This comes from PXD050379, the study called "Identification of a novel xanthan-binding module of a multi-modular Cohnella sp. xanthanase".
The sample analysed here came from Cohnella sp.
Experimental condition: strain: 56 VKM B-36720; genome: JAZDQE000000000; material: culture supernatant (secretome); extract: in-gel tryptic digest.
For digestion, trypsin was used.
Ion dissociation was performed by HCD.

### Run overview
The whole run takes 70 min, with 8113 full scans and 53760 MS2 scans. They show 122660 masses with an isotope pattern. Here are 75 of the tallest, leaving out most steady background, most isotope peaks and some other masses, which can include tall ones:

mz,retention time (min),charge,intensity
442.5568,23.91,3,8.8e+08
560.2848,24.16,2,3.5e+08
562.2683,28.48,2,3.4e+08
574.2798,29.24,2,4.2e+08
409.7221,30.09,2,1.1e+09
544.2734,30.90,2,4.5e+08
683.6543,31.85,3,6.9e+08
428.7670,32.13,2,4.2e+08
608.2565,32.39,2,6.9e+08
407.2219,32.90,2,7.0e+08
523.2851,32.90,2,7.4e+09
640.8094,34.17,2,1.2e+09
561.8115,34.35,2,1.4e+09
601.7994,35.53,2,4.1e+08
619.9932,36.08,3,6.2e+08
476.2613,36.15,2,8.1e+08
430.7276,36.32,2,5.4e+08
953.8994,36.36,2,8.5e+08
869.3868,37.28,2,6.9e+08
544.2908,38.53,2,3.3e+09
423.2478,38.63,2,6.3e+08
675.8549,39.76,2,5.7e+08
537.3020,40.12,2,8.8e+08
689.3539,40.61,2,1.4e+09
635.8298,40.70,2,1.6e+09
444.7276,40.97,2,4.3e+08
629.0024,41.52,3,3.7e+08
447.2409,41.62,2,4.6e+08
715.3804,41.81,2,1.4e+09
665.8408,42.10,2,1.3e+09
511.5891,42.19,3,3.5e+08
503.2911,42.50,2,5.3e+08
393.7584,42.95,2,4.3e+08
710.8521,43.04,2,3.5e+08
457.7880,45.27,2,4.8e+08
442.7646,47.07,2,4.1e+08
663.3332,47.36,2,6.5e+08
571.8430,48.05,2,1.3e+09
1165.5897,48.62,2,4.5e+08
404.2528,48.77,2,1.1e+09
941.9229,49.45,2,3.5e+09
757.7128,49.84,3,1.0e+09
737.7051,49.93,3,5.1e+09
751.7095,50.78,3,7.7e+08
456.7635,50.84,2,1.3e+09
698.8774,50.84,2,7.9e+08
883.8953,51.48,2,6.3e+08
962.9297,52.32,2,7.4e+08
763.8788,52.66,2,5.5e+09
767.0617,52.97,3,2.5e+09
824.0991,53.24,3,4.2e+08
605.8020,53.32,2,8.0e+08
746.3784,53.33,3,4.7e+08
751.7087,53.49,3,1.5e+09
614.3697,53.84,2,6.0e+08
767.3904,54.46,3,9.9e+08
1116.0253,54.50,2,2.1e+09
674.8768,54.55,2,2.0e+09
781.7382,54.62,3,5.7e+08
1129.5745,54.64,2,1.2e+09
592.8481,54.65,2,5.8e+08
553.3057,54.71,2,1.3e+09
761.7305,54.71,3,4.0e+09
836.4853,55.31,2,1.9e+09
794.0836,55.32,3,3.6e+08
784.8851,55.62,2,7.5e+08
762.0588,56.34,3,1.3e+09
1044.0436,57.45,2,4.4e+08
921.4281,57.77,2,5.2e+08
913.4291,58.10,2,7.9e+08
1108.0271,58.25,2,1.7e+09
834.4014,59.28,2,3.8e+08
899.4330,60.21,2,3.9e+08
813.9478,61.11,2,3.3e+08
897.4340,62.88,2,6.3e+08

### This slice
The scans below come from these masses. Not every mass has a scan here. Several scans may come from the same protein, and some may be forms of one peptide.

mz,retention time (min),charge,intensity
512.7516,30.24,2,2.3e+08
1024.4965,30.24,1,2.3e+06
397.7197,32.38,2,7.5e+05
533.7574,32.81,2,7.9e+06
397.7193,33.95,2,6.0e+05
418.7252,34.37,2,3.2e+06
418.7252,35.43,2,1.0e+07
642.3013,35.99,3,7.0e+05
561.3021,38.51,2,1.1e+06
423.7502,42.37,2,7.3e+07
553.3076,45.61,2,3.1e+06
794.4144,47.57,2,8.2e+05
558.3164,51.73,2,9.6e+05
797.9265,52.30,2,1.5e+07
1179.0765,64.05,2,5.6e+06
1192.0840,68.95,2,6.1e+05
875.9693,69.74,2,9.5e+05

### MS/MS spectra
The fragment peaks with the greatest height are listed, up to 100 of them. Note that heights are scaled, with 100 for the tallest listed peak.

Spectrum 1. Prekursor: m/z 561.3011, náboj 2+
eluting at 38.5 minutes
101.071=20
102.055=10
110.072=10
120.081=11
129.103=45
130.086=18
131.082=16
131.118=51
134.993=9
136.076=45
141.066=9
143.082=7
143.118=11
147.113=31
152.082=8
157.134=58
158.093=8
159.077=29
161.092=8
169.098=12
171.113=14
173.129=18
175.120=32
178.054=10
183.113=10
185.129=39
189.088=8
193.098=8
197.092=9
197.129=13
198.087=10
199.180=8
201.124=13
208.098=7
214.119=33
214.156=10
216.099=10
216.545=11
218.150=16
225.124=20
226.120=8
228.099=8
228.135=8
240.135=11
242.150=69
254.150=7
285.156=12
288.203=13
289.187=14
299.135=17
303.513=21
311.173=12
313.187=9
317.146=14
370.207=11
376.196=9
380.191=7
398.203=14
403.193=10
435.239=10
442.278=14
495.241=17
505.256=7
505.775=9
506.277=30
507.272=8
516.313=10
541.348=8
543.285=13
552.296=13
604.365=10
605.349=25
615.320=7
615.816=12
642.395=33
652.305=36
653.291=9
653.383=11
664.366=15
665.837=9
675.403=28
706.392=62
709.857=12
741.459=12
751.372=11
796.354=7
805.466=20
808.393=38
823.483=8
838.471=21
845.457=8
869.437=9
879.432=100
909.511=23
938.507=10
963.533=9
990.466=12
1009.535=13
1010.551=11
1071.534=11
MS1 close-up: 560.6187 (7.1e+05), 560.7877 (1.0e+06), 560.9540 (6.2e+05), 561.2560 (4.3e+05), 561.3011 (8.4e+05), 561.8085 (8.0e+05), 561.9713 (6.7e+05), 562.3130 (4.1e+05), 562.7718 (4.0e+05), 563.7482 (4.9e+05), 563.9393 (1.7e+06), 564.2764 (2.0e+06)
Peptide: GTGTVTVALM(+15.99)R
Estimated probability: 99%
Could also be: none
Source protein: YmfQ family protein (KB449_26405, A0ABT6TNT4, Cohnella hashimotonis)
Peaks accounted for: 131.082 [a2] | 141.066 [b2-H2O] | 158.093 [y1-NH3] | 159.077 [b2] | 175.120 [y1] | 198.087 [b3-H2O] | 216.099 [b3] | 299.135 [b4-H2O] | 317.146 [b4] | 398.203 [b5-H2O] | 435.239 [y3] | 442.278 [y4-CH4SO] | 506.277 [y4] | 541.348 [y5-CH4SO] | 552.296 [prec-H2O²⁺] | 605.349 [y5] | 642.395 [y6-CH4SO] | 706.392 [y6] | 741.459 [y7-CH4SO] | 805.466 [y7] | 963.533 [y9]

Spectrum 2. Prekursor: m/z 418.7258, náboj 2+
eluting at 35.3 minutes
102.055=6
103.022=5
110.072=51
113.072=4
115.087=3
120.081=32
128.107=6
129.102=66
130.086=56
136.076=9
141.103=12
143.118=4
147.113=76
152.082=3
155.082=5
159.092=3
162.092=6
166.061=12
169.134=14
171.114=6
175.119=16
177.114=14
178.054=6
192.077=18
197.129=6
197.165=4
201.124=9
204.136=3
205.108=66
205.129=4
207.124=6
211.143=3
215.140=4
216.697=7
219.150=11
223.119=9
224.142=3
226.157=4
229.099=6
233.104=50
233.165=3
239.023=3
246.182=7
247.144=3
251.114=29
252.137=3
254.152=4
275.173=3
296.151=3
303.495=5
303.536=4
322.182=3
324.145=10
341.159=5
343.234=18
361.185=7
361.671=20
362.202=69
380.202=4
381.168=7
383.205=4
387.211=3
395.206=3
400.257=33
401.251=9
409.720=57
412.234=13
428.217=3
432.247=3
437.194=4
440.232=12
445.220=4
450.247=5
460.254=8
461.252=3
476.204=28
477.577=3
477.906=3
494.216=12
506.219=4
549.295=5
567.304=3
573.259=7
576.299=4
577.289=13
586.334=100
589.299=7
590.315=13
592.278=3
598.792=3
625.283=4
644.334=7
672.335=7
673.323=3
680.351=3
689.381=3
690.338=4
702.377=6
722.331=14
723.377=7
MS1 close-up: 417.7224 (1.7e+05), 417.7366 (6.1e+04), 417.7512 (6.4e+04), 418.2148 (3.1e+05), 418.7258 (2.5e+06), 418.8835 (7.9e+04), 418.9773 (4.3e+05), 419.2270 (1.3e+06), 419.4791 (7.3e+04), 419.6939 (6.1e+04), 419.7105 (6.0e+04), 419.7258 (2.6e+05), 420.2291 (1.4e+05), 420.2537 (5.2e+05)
Peptide: (+42.01)-AHWGPVK
Estimated probability: 85%
Could also be: none
Source protein: Phage tail sheath family protein (KB449_26455, A0ABT6TP64, Cohnella hashimotonis)
Peaks accounted for: 110.072 [Imm-H] | 129.102 [y1-H2O] | 130.086 [y1-NH3] | 147.113 [y1] | 155.082 [int. GP] | 159.092 [Imm-W] | 169.134 [int. PV-CO] | 197.129 [int. PV] | 223.119 [a2] | 233.104 [b2-H2O] | 246.182 [y2] | 251.114 [b2] | 254.152 [int. GPV] | 296.151 [int. HW-CO] | 324.145 [int. HW] | 341.159 [int. WGP] | 343.234 [y3] | 362.202 [y6²⁺] | 381.168 [int. HWG] | 400.257 [y4] | 409.720 [prec-H2O²⁺] | 437.194 [b3] | 440.232 [int. WGPV] | 476.204 [b4-H2O] | 494.216 [b4] | 573.259 [b5-H2O] | 586.334 [y5] | 690.338 [b6]

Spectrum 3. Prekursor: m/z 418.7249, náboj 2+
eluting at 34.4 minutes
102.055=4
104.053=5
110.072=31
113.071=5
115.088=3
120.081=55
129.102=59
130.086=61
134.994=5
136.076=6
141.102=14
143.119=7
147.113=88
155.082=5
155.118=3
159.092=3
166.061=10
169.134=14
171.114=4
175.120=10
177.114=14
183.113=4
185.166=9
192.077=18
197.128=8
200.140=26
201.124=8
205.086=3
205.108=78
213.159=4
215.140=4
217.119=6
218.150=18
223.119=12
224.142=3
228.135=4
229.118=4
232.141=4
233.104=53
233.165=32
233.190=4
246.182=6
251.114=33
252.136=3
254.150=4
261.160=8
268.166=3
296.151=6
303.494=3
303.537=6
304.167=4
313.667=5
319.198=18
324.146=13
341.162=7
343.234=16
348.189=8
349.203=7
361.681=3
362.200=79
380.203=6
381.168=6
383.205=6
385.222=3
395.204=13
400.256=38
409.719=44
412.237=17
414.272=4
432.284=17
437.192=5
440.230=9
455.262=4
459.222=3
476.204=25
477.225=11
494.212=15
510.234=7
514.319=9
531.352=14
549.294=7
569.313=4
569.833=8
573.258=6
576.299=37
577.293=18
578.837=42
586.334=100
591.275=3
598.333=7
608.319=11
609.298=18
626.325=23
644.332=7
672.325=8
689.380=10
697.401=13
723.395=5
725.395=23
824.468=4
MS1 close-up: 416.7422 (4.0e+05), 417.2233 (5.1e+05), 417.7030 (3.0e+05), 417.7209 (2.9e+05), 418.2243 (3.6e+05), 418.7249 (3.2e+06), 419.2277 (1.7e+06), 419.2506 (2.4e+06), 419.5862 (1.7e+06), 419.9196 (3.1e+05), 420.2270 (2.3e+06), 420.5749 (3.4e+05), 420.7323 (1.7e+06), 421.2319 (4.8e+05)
Same precursor as scan 2. The peaks in common include scan 2's b3, b4, y1, y2, y3, y4, y5 and y6²⁺.
Peptide: (+42.01)-AHWGPVK
Estimated probability: 90%
Could also be: none
Source protein: Phage tail sheath family protein (KB449_26455, A0ABT6TP64, Cohnella hashimotonis)
Peaks accounted for: 110.072 [Imm-H] | 129.102 [y1-H2O] | 130.086 [y1-NH3] | 147.113 [y1] | 155.082 [int. GP] | 159.092 [Imm-W] | 169.134 [int. PV-CO] | 197.128 [int. PV] | 223.119 [a2] | 233.104 [b2-H2O] | 246.182 [y2] | 251.114 [b2] | 254.150 [int. GPV] | 296.151 [int. HW-CO] | 324.146 [int. HW] | 341.162 [int. WGP] | 343.234 [y3] | 362.200 [y6²⁺] | 381.168 [int. HWG] | 400.256 [y4] | 409.719 [prec-H2O²⁺] | 437.192 [b3] | 440.230 [int. WGPV] | 476.204 [b4-H2O] | 494.212 [b4] | 569.313 [y5-NH3] | 573.258 [b5-H2O] | 586.334 [y5] | 591.275 [b5] | 672.325 [b6-H2O] | 723.395 [y6]

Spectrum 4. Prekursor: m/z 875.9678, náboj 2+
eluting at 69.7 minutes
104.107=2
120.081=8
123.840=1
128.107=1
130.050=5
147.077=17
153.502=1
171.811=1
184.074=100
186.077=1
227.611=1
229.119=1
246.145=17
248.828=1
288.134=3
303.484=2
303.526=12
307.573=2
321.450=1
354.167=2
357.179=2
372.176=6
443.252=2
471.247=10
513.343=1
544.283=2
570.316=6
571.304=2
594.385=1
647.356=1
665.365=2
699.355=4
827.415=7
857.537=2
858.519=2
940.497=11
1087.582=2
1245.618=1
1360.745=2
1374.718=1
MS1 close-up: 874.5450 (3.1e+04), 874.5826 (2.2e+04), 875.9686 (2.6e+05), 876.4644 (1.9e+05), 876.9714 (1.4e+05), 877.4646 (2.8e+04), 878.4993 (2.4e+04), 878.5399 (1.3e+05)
Peptide: (+42.01)-LTDVVEQIFGTFIVQ
Estimated probability: 85%
Could also be: none
Source protein: Phage tail sheath family protein (KB449_26455, A0ABT6TP64, Cohnella hashimotonis)
Peaks accounted for: 120.081 [Imm-F] | 128.107 [a1] | 130.050 [y1-NH3] | 147.077 [y1] | 229.119 [y2-NH3] | 246.145 [y2] | 354.167 [b3-H2O] | 357.179 [int. VEQ] | 372.176 [b3] | 443.252 [a4] | 471.247 [b4] | 570.316 [b5] | 699.355 [b6] | 827.415 [b7] | 940.497 [b8] | 1087.582 [b9] | 1245.618 [b11] | 1374.718 [b12-H2O]

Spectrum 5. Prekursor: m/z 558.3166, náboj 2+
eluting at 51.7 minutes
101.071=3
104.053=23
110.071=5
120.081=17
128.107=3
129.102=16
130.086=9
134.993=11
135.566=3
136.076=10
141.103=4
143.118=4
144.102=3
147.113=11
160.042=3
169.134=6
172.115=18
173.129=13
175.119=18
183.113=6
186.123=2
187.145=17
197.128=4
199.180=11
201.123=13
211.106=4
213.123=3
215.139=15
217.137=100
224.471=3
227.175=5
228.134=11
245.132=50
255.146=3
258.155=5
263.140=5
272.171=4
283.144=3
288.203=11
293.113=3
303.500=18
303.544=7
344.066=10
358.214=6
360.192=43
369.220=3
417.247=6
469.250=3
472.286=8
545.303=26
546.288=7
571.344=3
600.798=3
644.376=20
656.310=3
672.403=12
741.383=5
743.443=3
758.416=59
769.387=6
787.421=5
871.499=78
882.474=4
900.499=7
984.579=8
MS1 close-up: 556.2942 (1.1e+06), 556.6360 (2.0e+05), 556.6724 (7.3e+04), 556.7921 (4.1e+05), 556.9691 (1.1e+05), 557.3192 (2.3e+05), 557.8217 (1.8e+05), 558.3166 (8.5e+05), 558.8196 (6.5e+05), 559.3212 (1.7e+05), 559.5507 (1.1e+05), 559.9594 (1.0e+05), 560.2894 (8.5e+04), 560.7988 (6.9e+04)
Peptide: MLLNVQELR
Estimated probability: 99%
Could also be: none
Source protein: DUF177 domain-containing protein (KB449_15050, A0ABT6THI8, Cohnella hashimotonis)
Peaks accounted for: 101.071 [Imm-Q] | 104.053 [Imm-M] | 175.119 [y1] | 199.180 [int. LL-CO] | 217.137 [a2] | 227.175 [int. LL] | 228.134 [int. LN] | 245.132 [b2] | 288.203 [y2] | 358.214 [b3] | 417.247 [y3] | 545.303 [y4] | 644.376 [y5] | 741.383 [y6-NH3] | 758.416 [y6] | 871.499 [y7] | 984.579 [y8]

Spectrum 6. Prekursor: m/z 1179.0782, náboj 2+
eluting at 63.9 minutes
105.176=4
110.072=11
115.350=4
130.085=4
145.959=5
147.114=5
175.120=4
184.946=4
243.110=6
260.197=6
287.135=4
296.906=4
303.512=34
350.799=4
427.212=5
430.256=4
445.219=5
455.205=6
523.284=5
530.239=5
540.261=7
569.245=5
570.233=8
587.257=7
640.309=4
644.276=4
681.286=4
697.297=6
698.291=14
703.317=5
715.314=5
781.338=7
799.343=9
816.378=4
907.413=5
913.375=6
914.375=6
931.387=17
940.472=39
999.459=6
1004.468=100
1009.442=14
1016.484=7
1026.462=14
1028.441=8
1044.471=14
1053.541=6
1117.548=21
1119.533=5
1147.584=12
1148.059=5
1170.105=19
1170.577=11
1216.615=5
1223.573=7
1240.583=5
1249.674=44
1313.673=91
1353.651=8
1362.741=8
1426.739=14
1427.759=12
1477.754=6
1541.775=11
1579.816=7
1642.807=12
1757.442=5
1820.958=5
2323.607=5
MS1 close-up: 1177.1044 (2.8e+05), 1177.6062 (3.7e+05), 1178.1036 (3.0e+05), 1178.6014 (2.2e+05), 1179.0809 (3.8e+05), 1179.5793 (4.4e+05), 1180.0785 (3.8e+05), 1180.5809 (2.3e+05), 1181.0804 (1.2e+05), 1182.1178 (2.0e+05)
Peptide: AGGTWNQTDLPVLPGFYM(+15.99)AFR
Estimated probability: 99%
Could also be: none
Source protein: Phage tail sheath family protein (KB449_26455, A0ABT6TP64, Cohnella hashimotonis)
Peaks accounted for: 175.120 [y1] | 243.110 [int. NQ] | 287.135 [b4] | 455.205 [b5-H2O] | 530.239 [int. TWNQ] | 540.261 [y4] | 569.245 [b6-H2O] | 570.233 [b6-NH3] | 587.257 [b6] | 697.297 [b7-H2O] | 698.291 [b7-NH3] | 703.317 [y5] | 715.314 [b7] | 799.343 [b8-NH3] | 816.378 [b8] | 907.413 [y7] | 913.375 [b9-H2O] | 914.375 [b9-NH3] | 931.387 [b9] | 940.472 [y8-CH4SO] | 1004.468 [y8] | 1016.484 [a10] | 1026.462 [b10-H2O] | 1044.471 [b10] | 1117.548 [y9] | 1170.577 [prec-NH3²⁺] | 1216.615 [y10] | 1223.573 [b12-NH3] | 1240.583 [b12] | 1249.674 [y11-CH4SO] | 1313.673 [y11] | 1426.739 [y12] | 1541.775 [y13] | 1642.807 [y14]

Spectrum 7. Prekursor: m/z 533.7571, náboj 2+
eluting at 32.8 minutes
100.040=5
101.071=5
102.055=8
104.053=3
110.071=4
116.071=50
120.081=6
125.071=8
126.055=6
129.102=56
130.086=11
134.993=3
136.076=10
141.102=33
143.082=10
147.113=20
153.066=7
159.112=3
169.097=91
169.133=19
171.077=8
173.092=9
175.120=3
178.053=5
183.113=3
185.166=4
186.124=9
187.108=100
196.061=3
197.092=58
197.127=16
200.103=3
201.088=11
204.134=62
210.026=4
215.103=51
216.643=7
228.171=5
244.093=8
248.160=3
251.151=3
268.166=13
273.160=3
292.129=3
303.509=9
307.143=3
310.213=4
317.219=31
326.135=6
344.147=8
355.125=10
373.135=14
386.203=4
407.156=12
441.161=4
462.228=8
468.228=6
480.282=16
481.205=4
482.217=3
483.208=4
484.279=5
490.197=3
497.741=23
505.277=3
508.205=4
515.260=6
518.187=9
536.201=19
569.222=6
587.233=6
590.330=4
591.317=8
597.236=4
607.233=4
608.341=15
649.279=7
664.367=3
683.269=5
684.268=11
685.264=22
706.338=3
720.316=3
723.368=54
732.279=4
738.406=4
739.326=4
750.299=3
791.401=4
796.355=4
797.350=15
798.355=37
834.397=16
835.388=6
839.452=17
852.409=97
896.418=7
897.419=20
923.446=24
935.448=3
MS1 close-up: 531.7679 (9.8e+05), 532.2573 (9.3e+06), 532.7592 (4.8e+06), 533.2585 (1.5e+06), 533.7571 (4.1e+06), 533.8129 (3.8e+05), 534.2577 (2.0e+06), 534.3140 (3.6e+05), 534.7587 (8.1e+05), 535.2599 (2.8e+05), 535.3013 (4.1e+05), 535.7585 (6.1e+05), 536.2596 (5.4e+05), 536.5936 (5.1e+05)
Peptide: (+42.01)-TAEDQYIGK
Estimated probability: 80%
Could also be: none
Source protein: Phage tail sheath family protein (KB449_26455, A0ABT6TP64, Cohnella hashimotonis), if the peptide is right
Peaks accounted for: 101.071 [Imm-Q] | 102.055 [Imm-E] | 116.071 [a1] | 129.102 [y1-H2O] | 130.086 [y1-NH3] | 136.076 [Imm-Y] | 147.113 [y1] | 173.092 [int. AE-CO] | 186.124 [y2-H2O] | 187.108 [a2] | 197.092 [b2-H2O] | 201.088 [int. AE] | 204.134 [y2] | 215.103 [b2] | 244.093 [int. DQ] | 292.129 [int. QY] | 317.219 [y3] | 326.135 [b3-H2O] | 344.147 [b3] | 355.125 [int. EDQ-H2O] | 373.135 [int. EDQ] | 407.156 [int. DQY] | 441.161 [b4-H2O] | 462.228 [y8²⁺] | 480.282 [y4] | 536.201 [int. EDQY] | 569.222 [b5-H2O] | 587.233 [b5] | 591.317 [y5-NH3] | 608.341 [y5] | 706.338 [y6-NH3] | 723.368 [y6] | 732.279 [b6-H2O] | 750.299 [b6] | 834.397 [y7-H2O] | 835.388 [y7-NH3] | 852.409 [y7] | 923.446 [y8]

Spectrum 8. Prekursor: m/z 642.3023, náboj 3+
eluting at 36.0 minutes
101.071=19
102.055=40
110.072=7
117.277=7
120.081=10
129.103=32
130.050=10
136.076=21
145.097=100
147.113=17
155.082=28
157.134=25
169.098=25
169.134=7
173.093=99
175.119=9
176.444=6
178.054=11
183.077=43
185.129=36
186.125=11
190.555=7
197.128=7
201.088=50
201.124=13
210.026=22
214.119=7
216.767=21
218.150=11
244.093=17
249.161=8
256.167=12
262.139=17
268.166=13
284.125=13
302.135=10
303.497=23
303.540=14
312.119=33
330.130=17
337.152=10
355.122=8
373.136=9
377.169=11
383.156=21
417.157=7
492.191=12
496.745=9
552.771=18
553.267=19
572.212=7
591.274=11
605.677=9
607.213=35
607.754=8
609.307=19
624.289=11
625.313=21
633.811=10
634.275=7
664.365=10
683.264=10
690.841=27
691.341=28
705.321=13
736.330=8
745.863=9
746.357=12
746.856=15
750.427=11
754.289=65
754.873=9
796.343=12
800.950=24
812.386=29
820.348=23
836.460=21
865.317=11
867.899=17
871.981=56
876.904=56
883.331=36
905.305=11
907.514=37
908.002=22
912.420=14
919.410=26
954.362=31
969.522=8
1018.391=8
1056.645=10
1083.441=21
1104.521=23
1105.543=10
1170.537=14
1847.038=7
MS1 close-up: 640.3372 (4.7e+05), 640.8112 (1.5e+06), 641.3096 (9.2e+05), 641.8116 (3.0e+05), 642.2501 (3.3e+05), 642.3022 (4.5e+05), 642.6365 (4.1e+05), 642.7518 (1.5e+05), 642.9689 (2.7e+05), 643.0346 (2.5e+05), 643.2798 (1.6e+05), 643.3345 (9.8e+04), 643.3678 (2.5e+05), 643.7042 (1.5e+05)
Peptide: TAEDQYIGKVN(+0.98)NTEEGR
Estimated probability: 95%
Could also be: none
Source protein: Phage tail sheath family protein (KB449_26455, A0ABT6TP64, Cohnella hashimotonis)
Peaks accounted for: 101.071 [Imm-Q] | 102.055 [Imm-E] | 136.076 [Imm-Y] | 145.097 [a2] | 155.082 [b2-H2O] | 173.093 [b2] | 175.119 [y1] | 284.125 [b3-H2O] | 302.135 [b3] | 373.136 [int. EDQ] | 417.157 [b4] | 552.771 [y10²⁺] | 553.267 [y10²⁺ iso1] | 591.274 [y5] | 609.307 [y11²⁺] | 690.841 [y12²⁺] | 691.341 [y12²⁺ iso1] | 705.321 [y6] | 745.863 [y13-H2O²⁺] | 746.357 [y13-NH3²⁺] | 746.856 [y13-NH3²⁺ iso1] | 754.873 [y13²⁺] | 812.386 [y14²⁺] | 820.348 [y7] | 867.899 [y15-H2O²⁺] | 876.904 [y15²⁺] | 912.420 [y16²⁺] | 919.410 [y8] | 1104.521 [y10] | 1105.543 [b10]

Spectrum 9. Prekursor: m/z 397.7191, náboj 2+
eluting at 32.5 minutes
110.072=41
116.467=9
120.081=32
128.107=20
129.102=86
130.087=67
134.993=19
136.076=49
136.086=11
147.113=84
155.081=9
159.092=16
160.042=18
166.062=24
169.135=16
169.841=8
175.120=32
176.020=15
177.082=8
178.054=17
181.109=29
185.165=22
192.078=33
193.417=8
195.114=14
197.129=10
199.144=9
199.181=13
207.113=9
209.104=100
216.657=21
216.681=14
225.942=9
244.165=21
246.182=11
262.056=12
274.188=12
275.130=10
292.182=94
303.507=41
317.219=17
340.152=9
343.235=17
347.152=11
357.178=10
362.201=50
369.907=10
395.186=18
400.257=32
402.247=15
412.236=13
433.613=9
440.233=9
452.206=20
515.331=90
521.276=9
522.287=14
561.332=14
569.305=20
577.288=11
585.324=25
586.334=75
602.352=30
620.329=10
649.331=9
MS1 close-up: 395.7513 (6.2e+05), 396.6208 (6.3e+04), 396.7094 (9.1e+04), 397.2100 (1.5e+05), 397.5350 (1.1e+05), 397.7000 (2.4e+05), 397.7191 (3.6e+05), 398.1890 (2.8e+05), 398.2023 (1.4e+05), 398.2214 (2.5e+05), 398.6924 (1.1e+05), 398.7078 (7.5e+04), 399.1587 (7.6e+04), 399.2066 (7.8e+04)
Against scan 3, this peptide measures about 42.01 Da lighter. The peaks in common include that scan's y1, y2, y3, y4, y5 and y6²⁺. Moved by the same mass: scan 3's b2 to 209.104, b3 to 395.186, b4 to 452.206.
Peptide: AHWGPVK
Estimated probability: 99%
Could also be: none
Source protein: Phage tail sheath family protein (KB449_26455, A0ABT6TP64, Cohnella hashimotonis)
Peaks accounted for: 110.072 [Imm-H] | 129.102 [y1-H2O] | 130.087 [y1-NH3] | 147.113 [y1] | 159.092 [Imm-W] | 181.109 [a2] | 209.104 [b2] | 246.182 [y2] | 275.130 [b5²⁺] | 343.235 [y3] | 362.201 [y6²⁺] | 395.186 [b3] | 400.257 [y4] | 440.233 [int. WGPV] | 452.206 [b4] | 569.305 [y5-NH3] | 586.334 [y5]

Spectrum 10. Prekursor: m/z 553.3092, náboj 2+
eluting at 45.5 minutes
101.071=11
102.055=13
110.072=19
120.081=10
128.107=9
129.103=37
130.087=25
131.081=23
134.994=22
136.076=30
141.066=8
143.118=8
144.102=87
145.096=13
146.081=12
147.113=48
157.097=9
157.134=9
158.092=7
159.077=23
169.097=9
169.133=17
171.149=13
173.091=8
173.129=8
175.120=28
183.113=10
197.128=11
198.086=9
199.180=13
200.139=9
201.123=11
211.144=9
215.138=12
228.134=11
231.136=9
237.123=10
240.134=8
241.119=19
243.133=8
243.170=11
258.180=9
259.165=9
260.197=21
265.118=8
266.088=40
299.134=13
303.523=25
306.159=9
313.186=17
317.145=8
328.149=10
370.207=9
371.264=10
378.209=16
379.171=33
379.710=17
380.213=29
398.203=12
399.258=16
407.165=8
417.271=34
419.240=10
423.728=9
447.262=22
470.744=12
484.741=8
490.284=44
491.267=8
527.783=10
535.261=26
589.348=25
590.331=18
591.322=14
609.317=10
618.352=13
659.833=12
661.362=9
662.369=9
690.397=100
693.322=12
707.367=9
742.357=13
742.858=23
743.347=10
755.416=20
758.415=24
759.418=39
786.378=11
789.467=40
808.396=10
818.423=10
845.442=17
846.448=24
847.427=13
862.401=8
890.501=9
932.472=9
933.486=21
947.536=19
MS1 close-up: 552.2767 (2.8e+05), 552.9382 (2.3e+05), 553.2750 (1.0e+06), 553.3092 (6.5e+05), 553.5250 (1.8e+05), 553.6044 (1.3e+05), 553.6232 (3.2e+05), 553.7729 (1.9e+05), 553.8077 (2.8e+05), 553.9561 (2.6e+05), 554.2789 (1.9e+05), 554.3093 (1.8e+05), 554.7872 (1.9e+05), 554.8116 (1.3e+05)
Compared with scan 1, this peptide measures about 15.98 Da lighter. Recurring here: that scan's b2, b4 and y1. Moved by the same mass: that scan's y4 to 490.284, y6 to 690.397, y7 to 789.467, y9 to 947.536.
Peptide: GTGTVTVALMR
Estimated probability: 99%
Could also be: none
Source protein: YmfQ family protein (KB449_26405, A0ABT6TNT4, Cohnella hashimotonis)
Peaks accounted for: 131.081 [a2] | 141.066 [b2-H2O] | 158.092 [y1-NH3] | 159.077 [b2] | 175.120 [y1] | 198.086 [b3-H2O] | 299.134 [b4-H2O] | 306.159 [y2] | 317.145 [b4] | 398.203 [b5-H2O] | 419.240 [y3] | 490.284 [y4] | 589.348 [y5] | 690.397 [y6] | 789.467 [y7] | 890.501 [y8] | 947.536 [y9]

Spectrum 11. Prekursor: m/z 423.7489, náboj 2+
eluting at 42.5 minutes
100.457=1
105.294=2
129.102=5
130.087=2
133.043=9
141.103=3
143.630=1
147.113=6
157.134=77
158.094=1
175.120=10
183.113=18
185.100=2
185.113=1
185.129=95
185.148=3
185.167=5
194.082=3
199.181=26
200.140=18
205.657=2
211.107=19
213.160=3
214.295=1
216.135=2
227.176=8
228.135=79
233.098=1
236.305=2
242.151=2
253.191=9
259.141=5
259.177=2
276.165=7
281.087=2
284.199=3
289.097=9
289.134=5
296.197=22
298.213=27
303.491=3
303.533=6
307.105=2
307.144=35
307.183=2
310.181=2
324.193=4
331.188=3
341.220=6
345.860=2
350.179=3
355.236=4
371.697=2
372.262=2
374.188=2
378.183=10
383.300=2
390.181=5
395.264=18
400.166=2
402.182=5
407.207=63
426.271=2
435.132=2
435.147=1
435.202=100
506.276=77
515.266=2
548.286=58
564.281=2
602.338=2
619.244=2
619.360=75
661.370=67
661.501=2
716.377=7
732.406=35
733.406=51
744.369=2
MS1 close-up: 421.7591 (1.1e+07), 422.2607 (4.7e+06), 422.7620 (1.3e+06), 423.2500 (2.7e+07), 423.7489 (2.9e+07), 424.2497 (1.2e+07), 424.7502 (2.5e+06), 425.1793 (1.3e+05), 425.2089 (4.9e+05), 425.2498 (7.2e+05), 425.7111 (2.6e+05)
Peptide: LALIGAC(+57.02)K as its M+1 isotope
Estimated probability: 99%
Could also be: none
Source protein: Phage tail sheath family protein (KB449_26455, A0ABT6TP64, Cohnella hashimotonis)
Peaks accounted for: 129.102 [y1-H2O] | 130.087 [y1-NH3] | 133.043 [Imm-C(cam)] | 147.113 [y1] | 157.134 [a2] | 185.129 [b2] | 199.181 [int. LI-CO] | 227.176 [int. LI] | 242.151 [int. IGA] | 284.199 [int. LIG] | 289.097 [int. GAC(+57.02)] | 289.134 [y2-H2O] | 298.213 [b3] | 307.144 [y2] | 331.188 [y6²⁺] | 355.236 [int. ALIG] | 378.183 [y3] | 402.182 [int. IGAC(+57.02)] | 435.202 [y4] | 548.286 [y5] | 661.370 [y6] | 732.406 [y7] | 733.406 [y7 iso1]

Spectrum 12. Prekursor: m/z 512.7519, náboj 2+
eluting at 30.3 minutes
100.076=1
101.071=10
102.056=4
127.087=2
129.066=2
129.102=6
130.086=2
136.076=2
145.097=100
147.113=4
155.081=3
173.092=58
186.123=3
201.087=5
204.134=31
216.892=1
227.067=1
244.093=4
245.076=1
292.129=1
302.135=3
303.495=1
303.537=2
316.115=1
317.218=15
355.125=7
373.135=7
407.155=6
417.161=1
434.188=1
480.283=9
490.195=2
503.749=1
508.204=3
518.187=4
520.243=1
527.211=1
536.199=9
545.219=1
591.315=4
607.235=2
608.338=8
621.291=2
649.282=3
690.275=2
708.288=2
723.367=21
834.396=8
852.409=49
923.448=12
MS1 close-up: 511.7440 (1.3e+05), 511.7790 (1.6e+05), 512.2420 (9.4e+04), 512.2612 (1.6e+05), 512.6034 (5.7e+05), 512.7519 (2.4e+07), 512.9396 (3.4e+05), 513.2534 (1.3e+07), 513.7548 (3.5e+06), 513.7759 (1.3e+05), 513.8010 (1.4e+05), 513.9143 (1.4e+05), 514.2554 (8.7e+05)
Compared with scan 8, this peptide measures about 900.40 Da lighter. Recurring here: scan 8's b2, b3 and b4.
Peptide: TAEDQYIGK
Estimated probability: 99%
Could also be: none
Source protein: Phage tail sheath family protein (KB449_26455, A0ABT6TP64, Cohnella hashimotonis)
Peaks accounted for: 101.071 [Imm-Q] | 102.056 [Imm-E] | 129.102 [y1-H2O] | 130.086 [y1-NH3] | 136.076 [Imm-Y] | 145.097 [a2] | 147.113 [y1] | 155.081 [b2-H2O] | 173.092 [b2] | 186.123 [y2-H2O] | 201.087 [int. AE] | 204.134 [y2] | 227.067 [int. ED-H2O] | 244.093 [int. DQ] | 245.076 [int. ED] | 292.129 [int. QY] | 302.135 [b3] | 316.115 [int. AED] | 317.218 [y3] | 355.125 [int. EDQ-H2O] | 373.135 [int. EDQ] | 407.155 [int. DQY] | 417.161 [b4] | 480.283 [y4] | 503.749 [prec-H2O²⁺] | 520.243 [int. DQYI] | 527.211 [b5-H2O] | 536.199 [int. EDQY] | 545.219 [b5] | 591.315 [y5-NH3] | 608.338 [y5] | 690.275 [b6-H2O] | 708.288 [b6] | 723.367 [y6] | 834.396 [y7-H2O] | 852.409 [y7] | 923.448 [y8]

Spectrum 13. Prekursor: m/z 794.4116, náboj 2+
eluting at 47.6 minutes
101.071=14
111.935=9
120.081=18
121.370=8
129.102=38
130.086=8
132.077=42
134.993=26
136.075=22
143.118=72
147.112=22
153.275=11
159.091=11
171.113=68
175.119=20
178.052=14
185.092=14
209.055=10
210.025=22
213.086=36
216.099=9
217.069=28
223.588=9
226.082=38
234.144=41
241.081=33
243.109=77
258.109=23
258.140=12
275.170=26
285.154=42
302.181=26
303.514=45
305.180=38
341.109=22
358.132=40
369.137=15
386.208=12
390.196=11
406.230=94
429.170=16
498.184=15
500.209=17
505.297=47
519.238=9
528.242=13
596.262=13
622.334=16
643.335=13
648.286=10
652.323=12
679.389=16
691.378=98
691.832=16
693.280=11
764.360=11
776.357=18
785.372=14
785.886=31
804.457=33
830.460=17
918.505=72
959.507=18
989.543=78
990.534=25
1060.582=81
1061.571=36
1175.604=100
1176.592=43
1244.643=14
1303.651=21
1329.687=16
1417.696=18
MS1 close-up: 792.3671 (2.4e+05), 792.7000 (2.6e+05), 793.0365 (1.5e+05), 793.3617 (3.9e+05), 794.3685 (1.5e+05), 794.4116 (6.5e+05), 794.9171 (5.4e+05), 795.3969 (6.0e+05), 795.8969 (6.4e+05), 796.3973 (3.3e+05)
Peptide: AVNQDAANVWLTASK
Estimated probability: 99%
Could also be: none
Source protein: Phage tail sheath family protein (KB449_26455, A0ABT6TP64, Cohnella hashimotonis)
Peaks accounted for: 101.071 [Imm-Q] | 129.102 [y1-H2O] | 130.086 [y1-NH3] | 143.118 [a2] | 147.112 [y1] | 159.091 [Imm-W] | 171.113 [b2] | 234.144 [y2] | 243.109 [int. NQ] | 258.109 [int. DAA] | 285.154 [b3] | 305.180 [y3] | 358.132 [int. NQD] | 406.230 [y4] | 429.170 [int. NQDA] | 528.242 [b5] | 643.335 [y12-H2O²⁺] | 652.323 [y12²⁺] | 785.886 [prec-NH3²⁺] | 804.457 [y7] | 918.505 [y8] | 989.543 [y9] | 1060.582 [y10] | 1175.604 [y11] | 1303.651 [y12] | 1417.696 [y13]

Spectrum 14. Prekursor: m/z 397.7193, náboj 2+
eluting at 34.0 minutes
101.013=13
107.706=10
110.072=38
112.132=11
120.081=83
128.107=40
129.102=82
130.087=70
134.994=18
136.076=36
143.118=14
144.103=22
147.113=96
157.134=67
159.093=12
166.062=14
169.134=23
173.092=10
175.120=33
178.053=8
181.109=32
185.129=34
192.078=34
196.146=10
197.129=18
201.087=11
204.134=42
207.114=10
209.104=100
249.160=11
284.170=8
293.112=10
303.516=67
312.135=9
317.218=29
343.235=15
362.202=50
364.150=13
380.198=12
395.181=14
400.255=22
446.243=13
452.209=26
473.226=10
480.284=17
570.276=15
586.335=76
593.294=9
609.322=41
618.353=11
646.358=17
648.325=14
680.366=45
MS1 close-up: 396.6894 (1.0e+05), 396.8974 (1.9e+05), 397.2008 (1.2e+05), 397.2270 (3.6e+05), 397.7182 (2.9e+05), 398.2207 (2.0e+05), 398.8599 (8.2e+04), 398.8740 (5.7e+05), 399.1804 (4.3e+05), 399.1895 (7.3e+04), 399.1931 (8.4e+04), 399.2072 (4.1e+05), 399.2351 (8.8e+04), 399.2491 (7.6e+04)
Same precursor as scan 9, but 2 min later. Shared peaks include that scan's b2, b3, b4, y1, y3, y4, y5 and y6²⁺.
Peptide: AHWGPVK
Estimated probability: 98%
Could also be: none
Source protein: Phage tail sheath family protein (KB449_26455, A0ABT6TP64, Cohnella hashimotonis)
Peaks accounted for: 110.072 [Imm-H] | 129.102 [y1-H2O] | 130.087 [y1-NH3] | 147.113 [y1] | 159.093 [Imm-W] | 181.109 [a2] | 209.104 [b2] | 343.235 [y3] | 362.202 [y6²⁺] | 395.181 [b3] | 400.255 [y4] | 452.209 [b4] | 586.335 [y5] | 648.325 [b6]

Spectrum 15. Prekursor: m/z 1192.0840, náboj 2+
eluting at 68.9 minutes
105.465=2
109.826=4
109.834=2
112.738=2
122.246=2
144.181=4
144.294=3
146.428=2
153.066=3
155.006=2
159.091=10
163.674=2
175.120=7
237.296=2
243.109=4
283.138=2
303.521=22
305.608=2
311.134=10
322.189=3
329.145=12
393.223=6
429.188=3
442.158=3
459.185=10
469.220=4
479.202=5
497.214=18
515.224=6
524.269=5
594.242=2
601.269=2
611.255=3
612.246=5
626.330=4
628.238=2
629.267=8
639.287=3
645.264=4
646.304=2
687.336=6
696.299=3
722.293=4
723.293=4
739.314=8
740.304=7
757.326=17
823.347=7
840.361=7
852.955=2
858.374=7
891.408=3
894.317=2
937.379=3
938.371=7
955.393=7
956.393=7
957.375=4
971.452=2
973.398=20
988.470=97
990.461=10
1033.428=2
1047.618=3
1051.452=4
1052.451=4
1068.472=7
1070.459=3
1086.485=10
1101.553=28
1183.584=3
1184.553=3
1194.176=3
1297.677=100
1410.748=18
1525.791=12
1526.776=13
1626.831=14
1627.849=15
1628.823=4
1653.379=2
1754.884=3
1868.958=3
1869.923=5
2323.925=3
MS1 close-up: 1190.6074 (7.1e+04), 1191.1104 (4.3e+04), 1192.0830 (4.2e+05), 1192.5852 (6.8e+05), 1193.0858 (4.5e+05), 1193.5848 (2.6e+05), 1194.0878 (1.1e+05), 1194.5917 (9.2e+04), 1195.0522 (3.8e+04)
Peptide: (+42.01)-AGGTWNQTDLPVLPGFYMAFR
Estimated probability: 99%
Could also be: none
Source protein: Phage tail sheath family protein (KB449_26455, A0ABT6TP64, Cohnella hashimotonis)
Peaks accounted for: 153.066 [b2-H2O] | 159.091 [Imm-W] | 175.120 [y1] | 243.109 [int. NQ] | 311.134 [b4-H2O] | 322.189 [y2] | 329.145 [b4] | 393.223 [y3] | 429.188 [int. WNQ] | 459.185 [int. NQTD] | 497.214 [b5-H2O] | 515.224 [b5] | 524.269 [y4] | 601.269 [a6] | 611.255 [b6-H2O] | 612.246 [b6-NH3] | 629.267 [b6] | 687.336 [y5] | 739.314 [b7-H2O] | 740.304 [b7-NH3] | 757.326 [b7] | 840.361 [b8-H2O] | 858.374 [b8] | 891.408 [y7] | 955.393 [b9-H2O] | 956.393 [b9-H2O iso1] | 971.452 [y8-NH3] | 973.398 [b9] | 988.470 [y8] | 1068.472 [b10-H2O] | 1086.485 [b10] | 1101.553 [y9] | 1297.677 [y11] | 1410.748 [y12] | 1525.791 [y13] | 1626.831 [y14] | 1754.884 [y15]

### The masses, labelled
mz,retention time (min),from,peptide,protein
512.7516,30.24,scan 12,TAEDQYIGK,Phage tail sheath family protein (A0ABT6TP64)
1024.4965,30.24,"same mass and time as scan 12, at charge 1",TAEDQYIGK,Phage tail sheath family protein (A0ABT6TP64)
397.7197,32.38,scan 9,AHWGPVK,Phage tail sheath family protein (A0ABT6TP64)
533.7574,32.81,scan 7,(+42.01)-TAEDQYIGK (uncertain),"Phage tail sheath family protein (A0ABT6TP64), if the peptide is right"
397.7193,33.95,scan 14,AHWGPVK,Phage tail sheath family protein (A0ABT6TP64)
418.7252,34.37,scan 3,(+42.01)-AHWGPVK,Phage tail sheath family protein (A0ABT6TP64)
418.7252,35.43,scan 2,(+42.01)-AHWGPVK,Phage tail sheath family protein (A0ABT6TP64)
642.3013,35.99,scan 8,TAEDQYIGKVN(+0.98)NTEEGR,Phage tail sheath family protein (A0ABT6TP64)
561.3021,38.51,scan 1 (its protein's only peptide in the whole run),GTGTVTVALM(+15.99)R,YmfQ family protein (A0ABT6TNT4) (rests on one peptide)
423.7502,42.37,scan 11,LALIGAC(+57.02)K as its M+1 isotope,Phage tail sheath family protein (A0ABT6TP64)
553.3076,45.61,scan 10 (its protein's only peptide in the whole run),GTGTVTVALMR,YmfQ family protein (A0ABT6TNT4) (rests on one peptide)
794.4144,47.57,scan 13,AVNQDAANVWLTASK,Phage tail sheath family protein (A0ABT6TP64)
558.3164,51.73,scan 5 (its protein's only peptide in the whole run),MLLNVQELR,DUF177 domain-containing protein (A0ABT6THI8) (rests on one peptide)
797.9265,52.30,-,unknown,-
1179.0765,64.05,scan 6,AGGTWNQTDLPVLPGFYM(+15.99)AFR,Phage tail sheath family protein (A0ABT6TP64)
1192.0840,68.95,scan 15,(+42.01)-AGGTWNQTDLPVLPGFYMAFR,Phage tail sheath family protein (A0ABT6TP64)
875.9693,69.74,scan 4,(+42.01)-LTDVVEQIFGTFIVQ,Phage tail sheath family protein (A0ABT6TP64)

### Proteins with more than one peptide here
- Scans 2, 3, 4, 6, 8, 9, 11, 12, 13, 14 and 15: 7 peptides of Phage tail sheath family protein (KB449_26455, A0ABT6TP64, Cohnella hashimotonis). These scans cover residues 2-22, 43-49, 172-186, 404-428 and 468-482 of its 482 residues. Scan 7 may belong here too.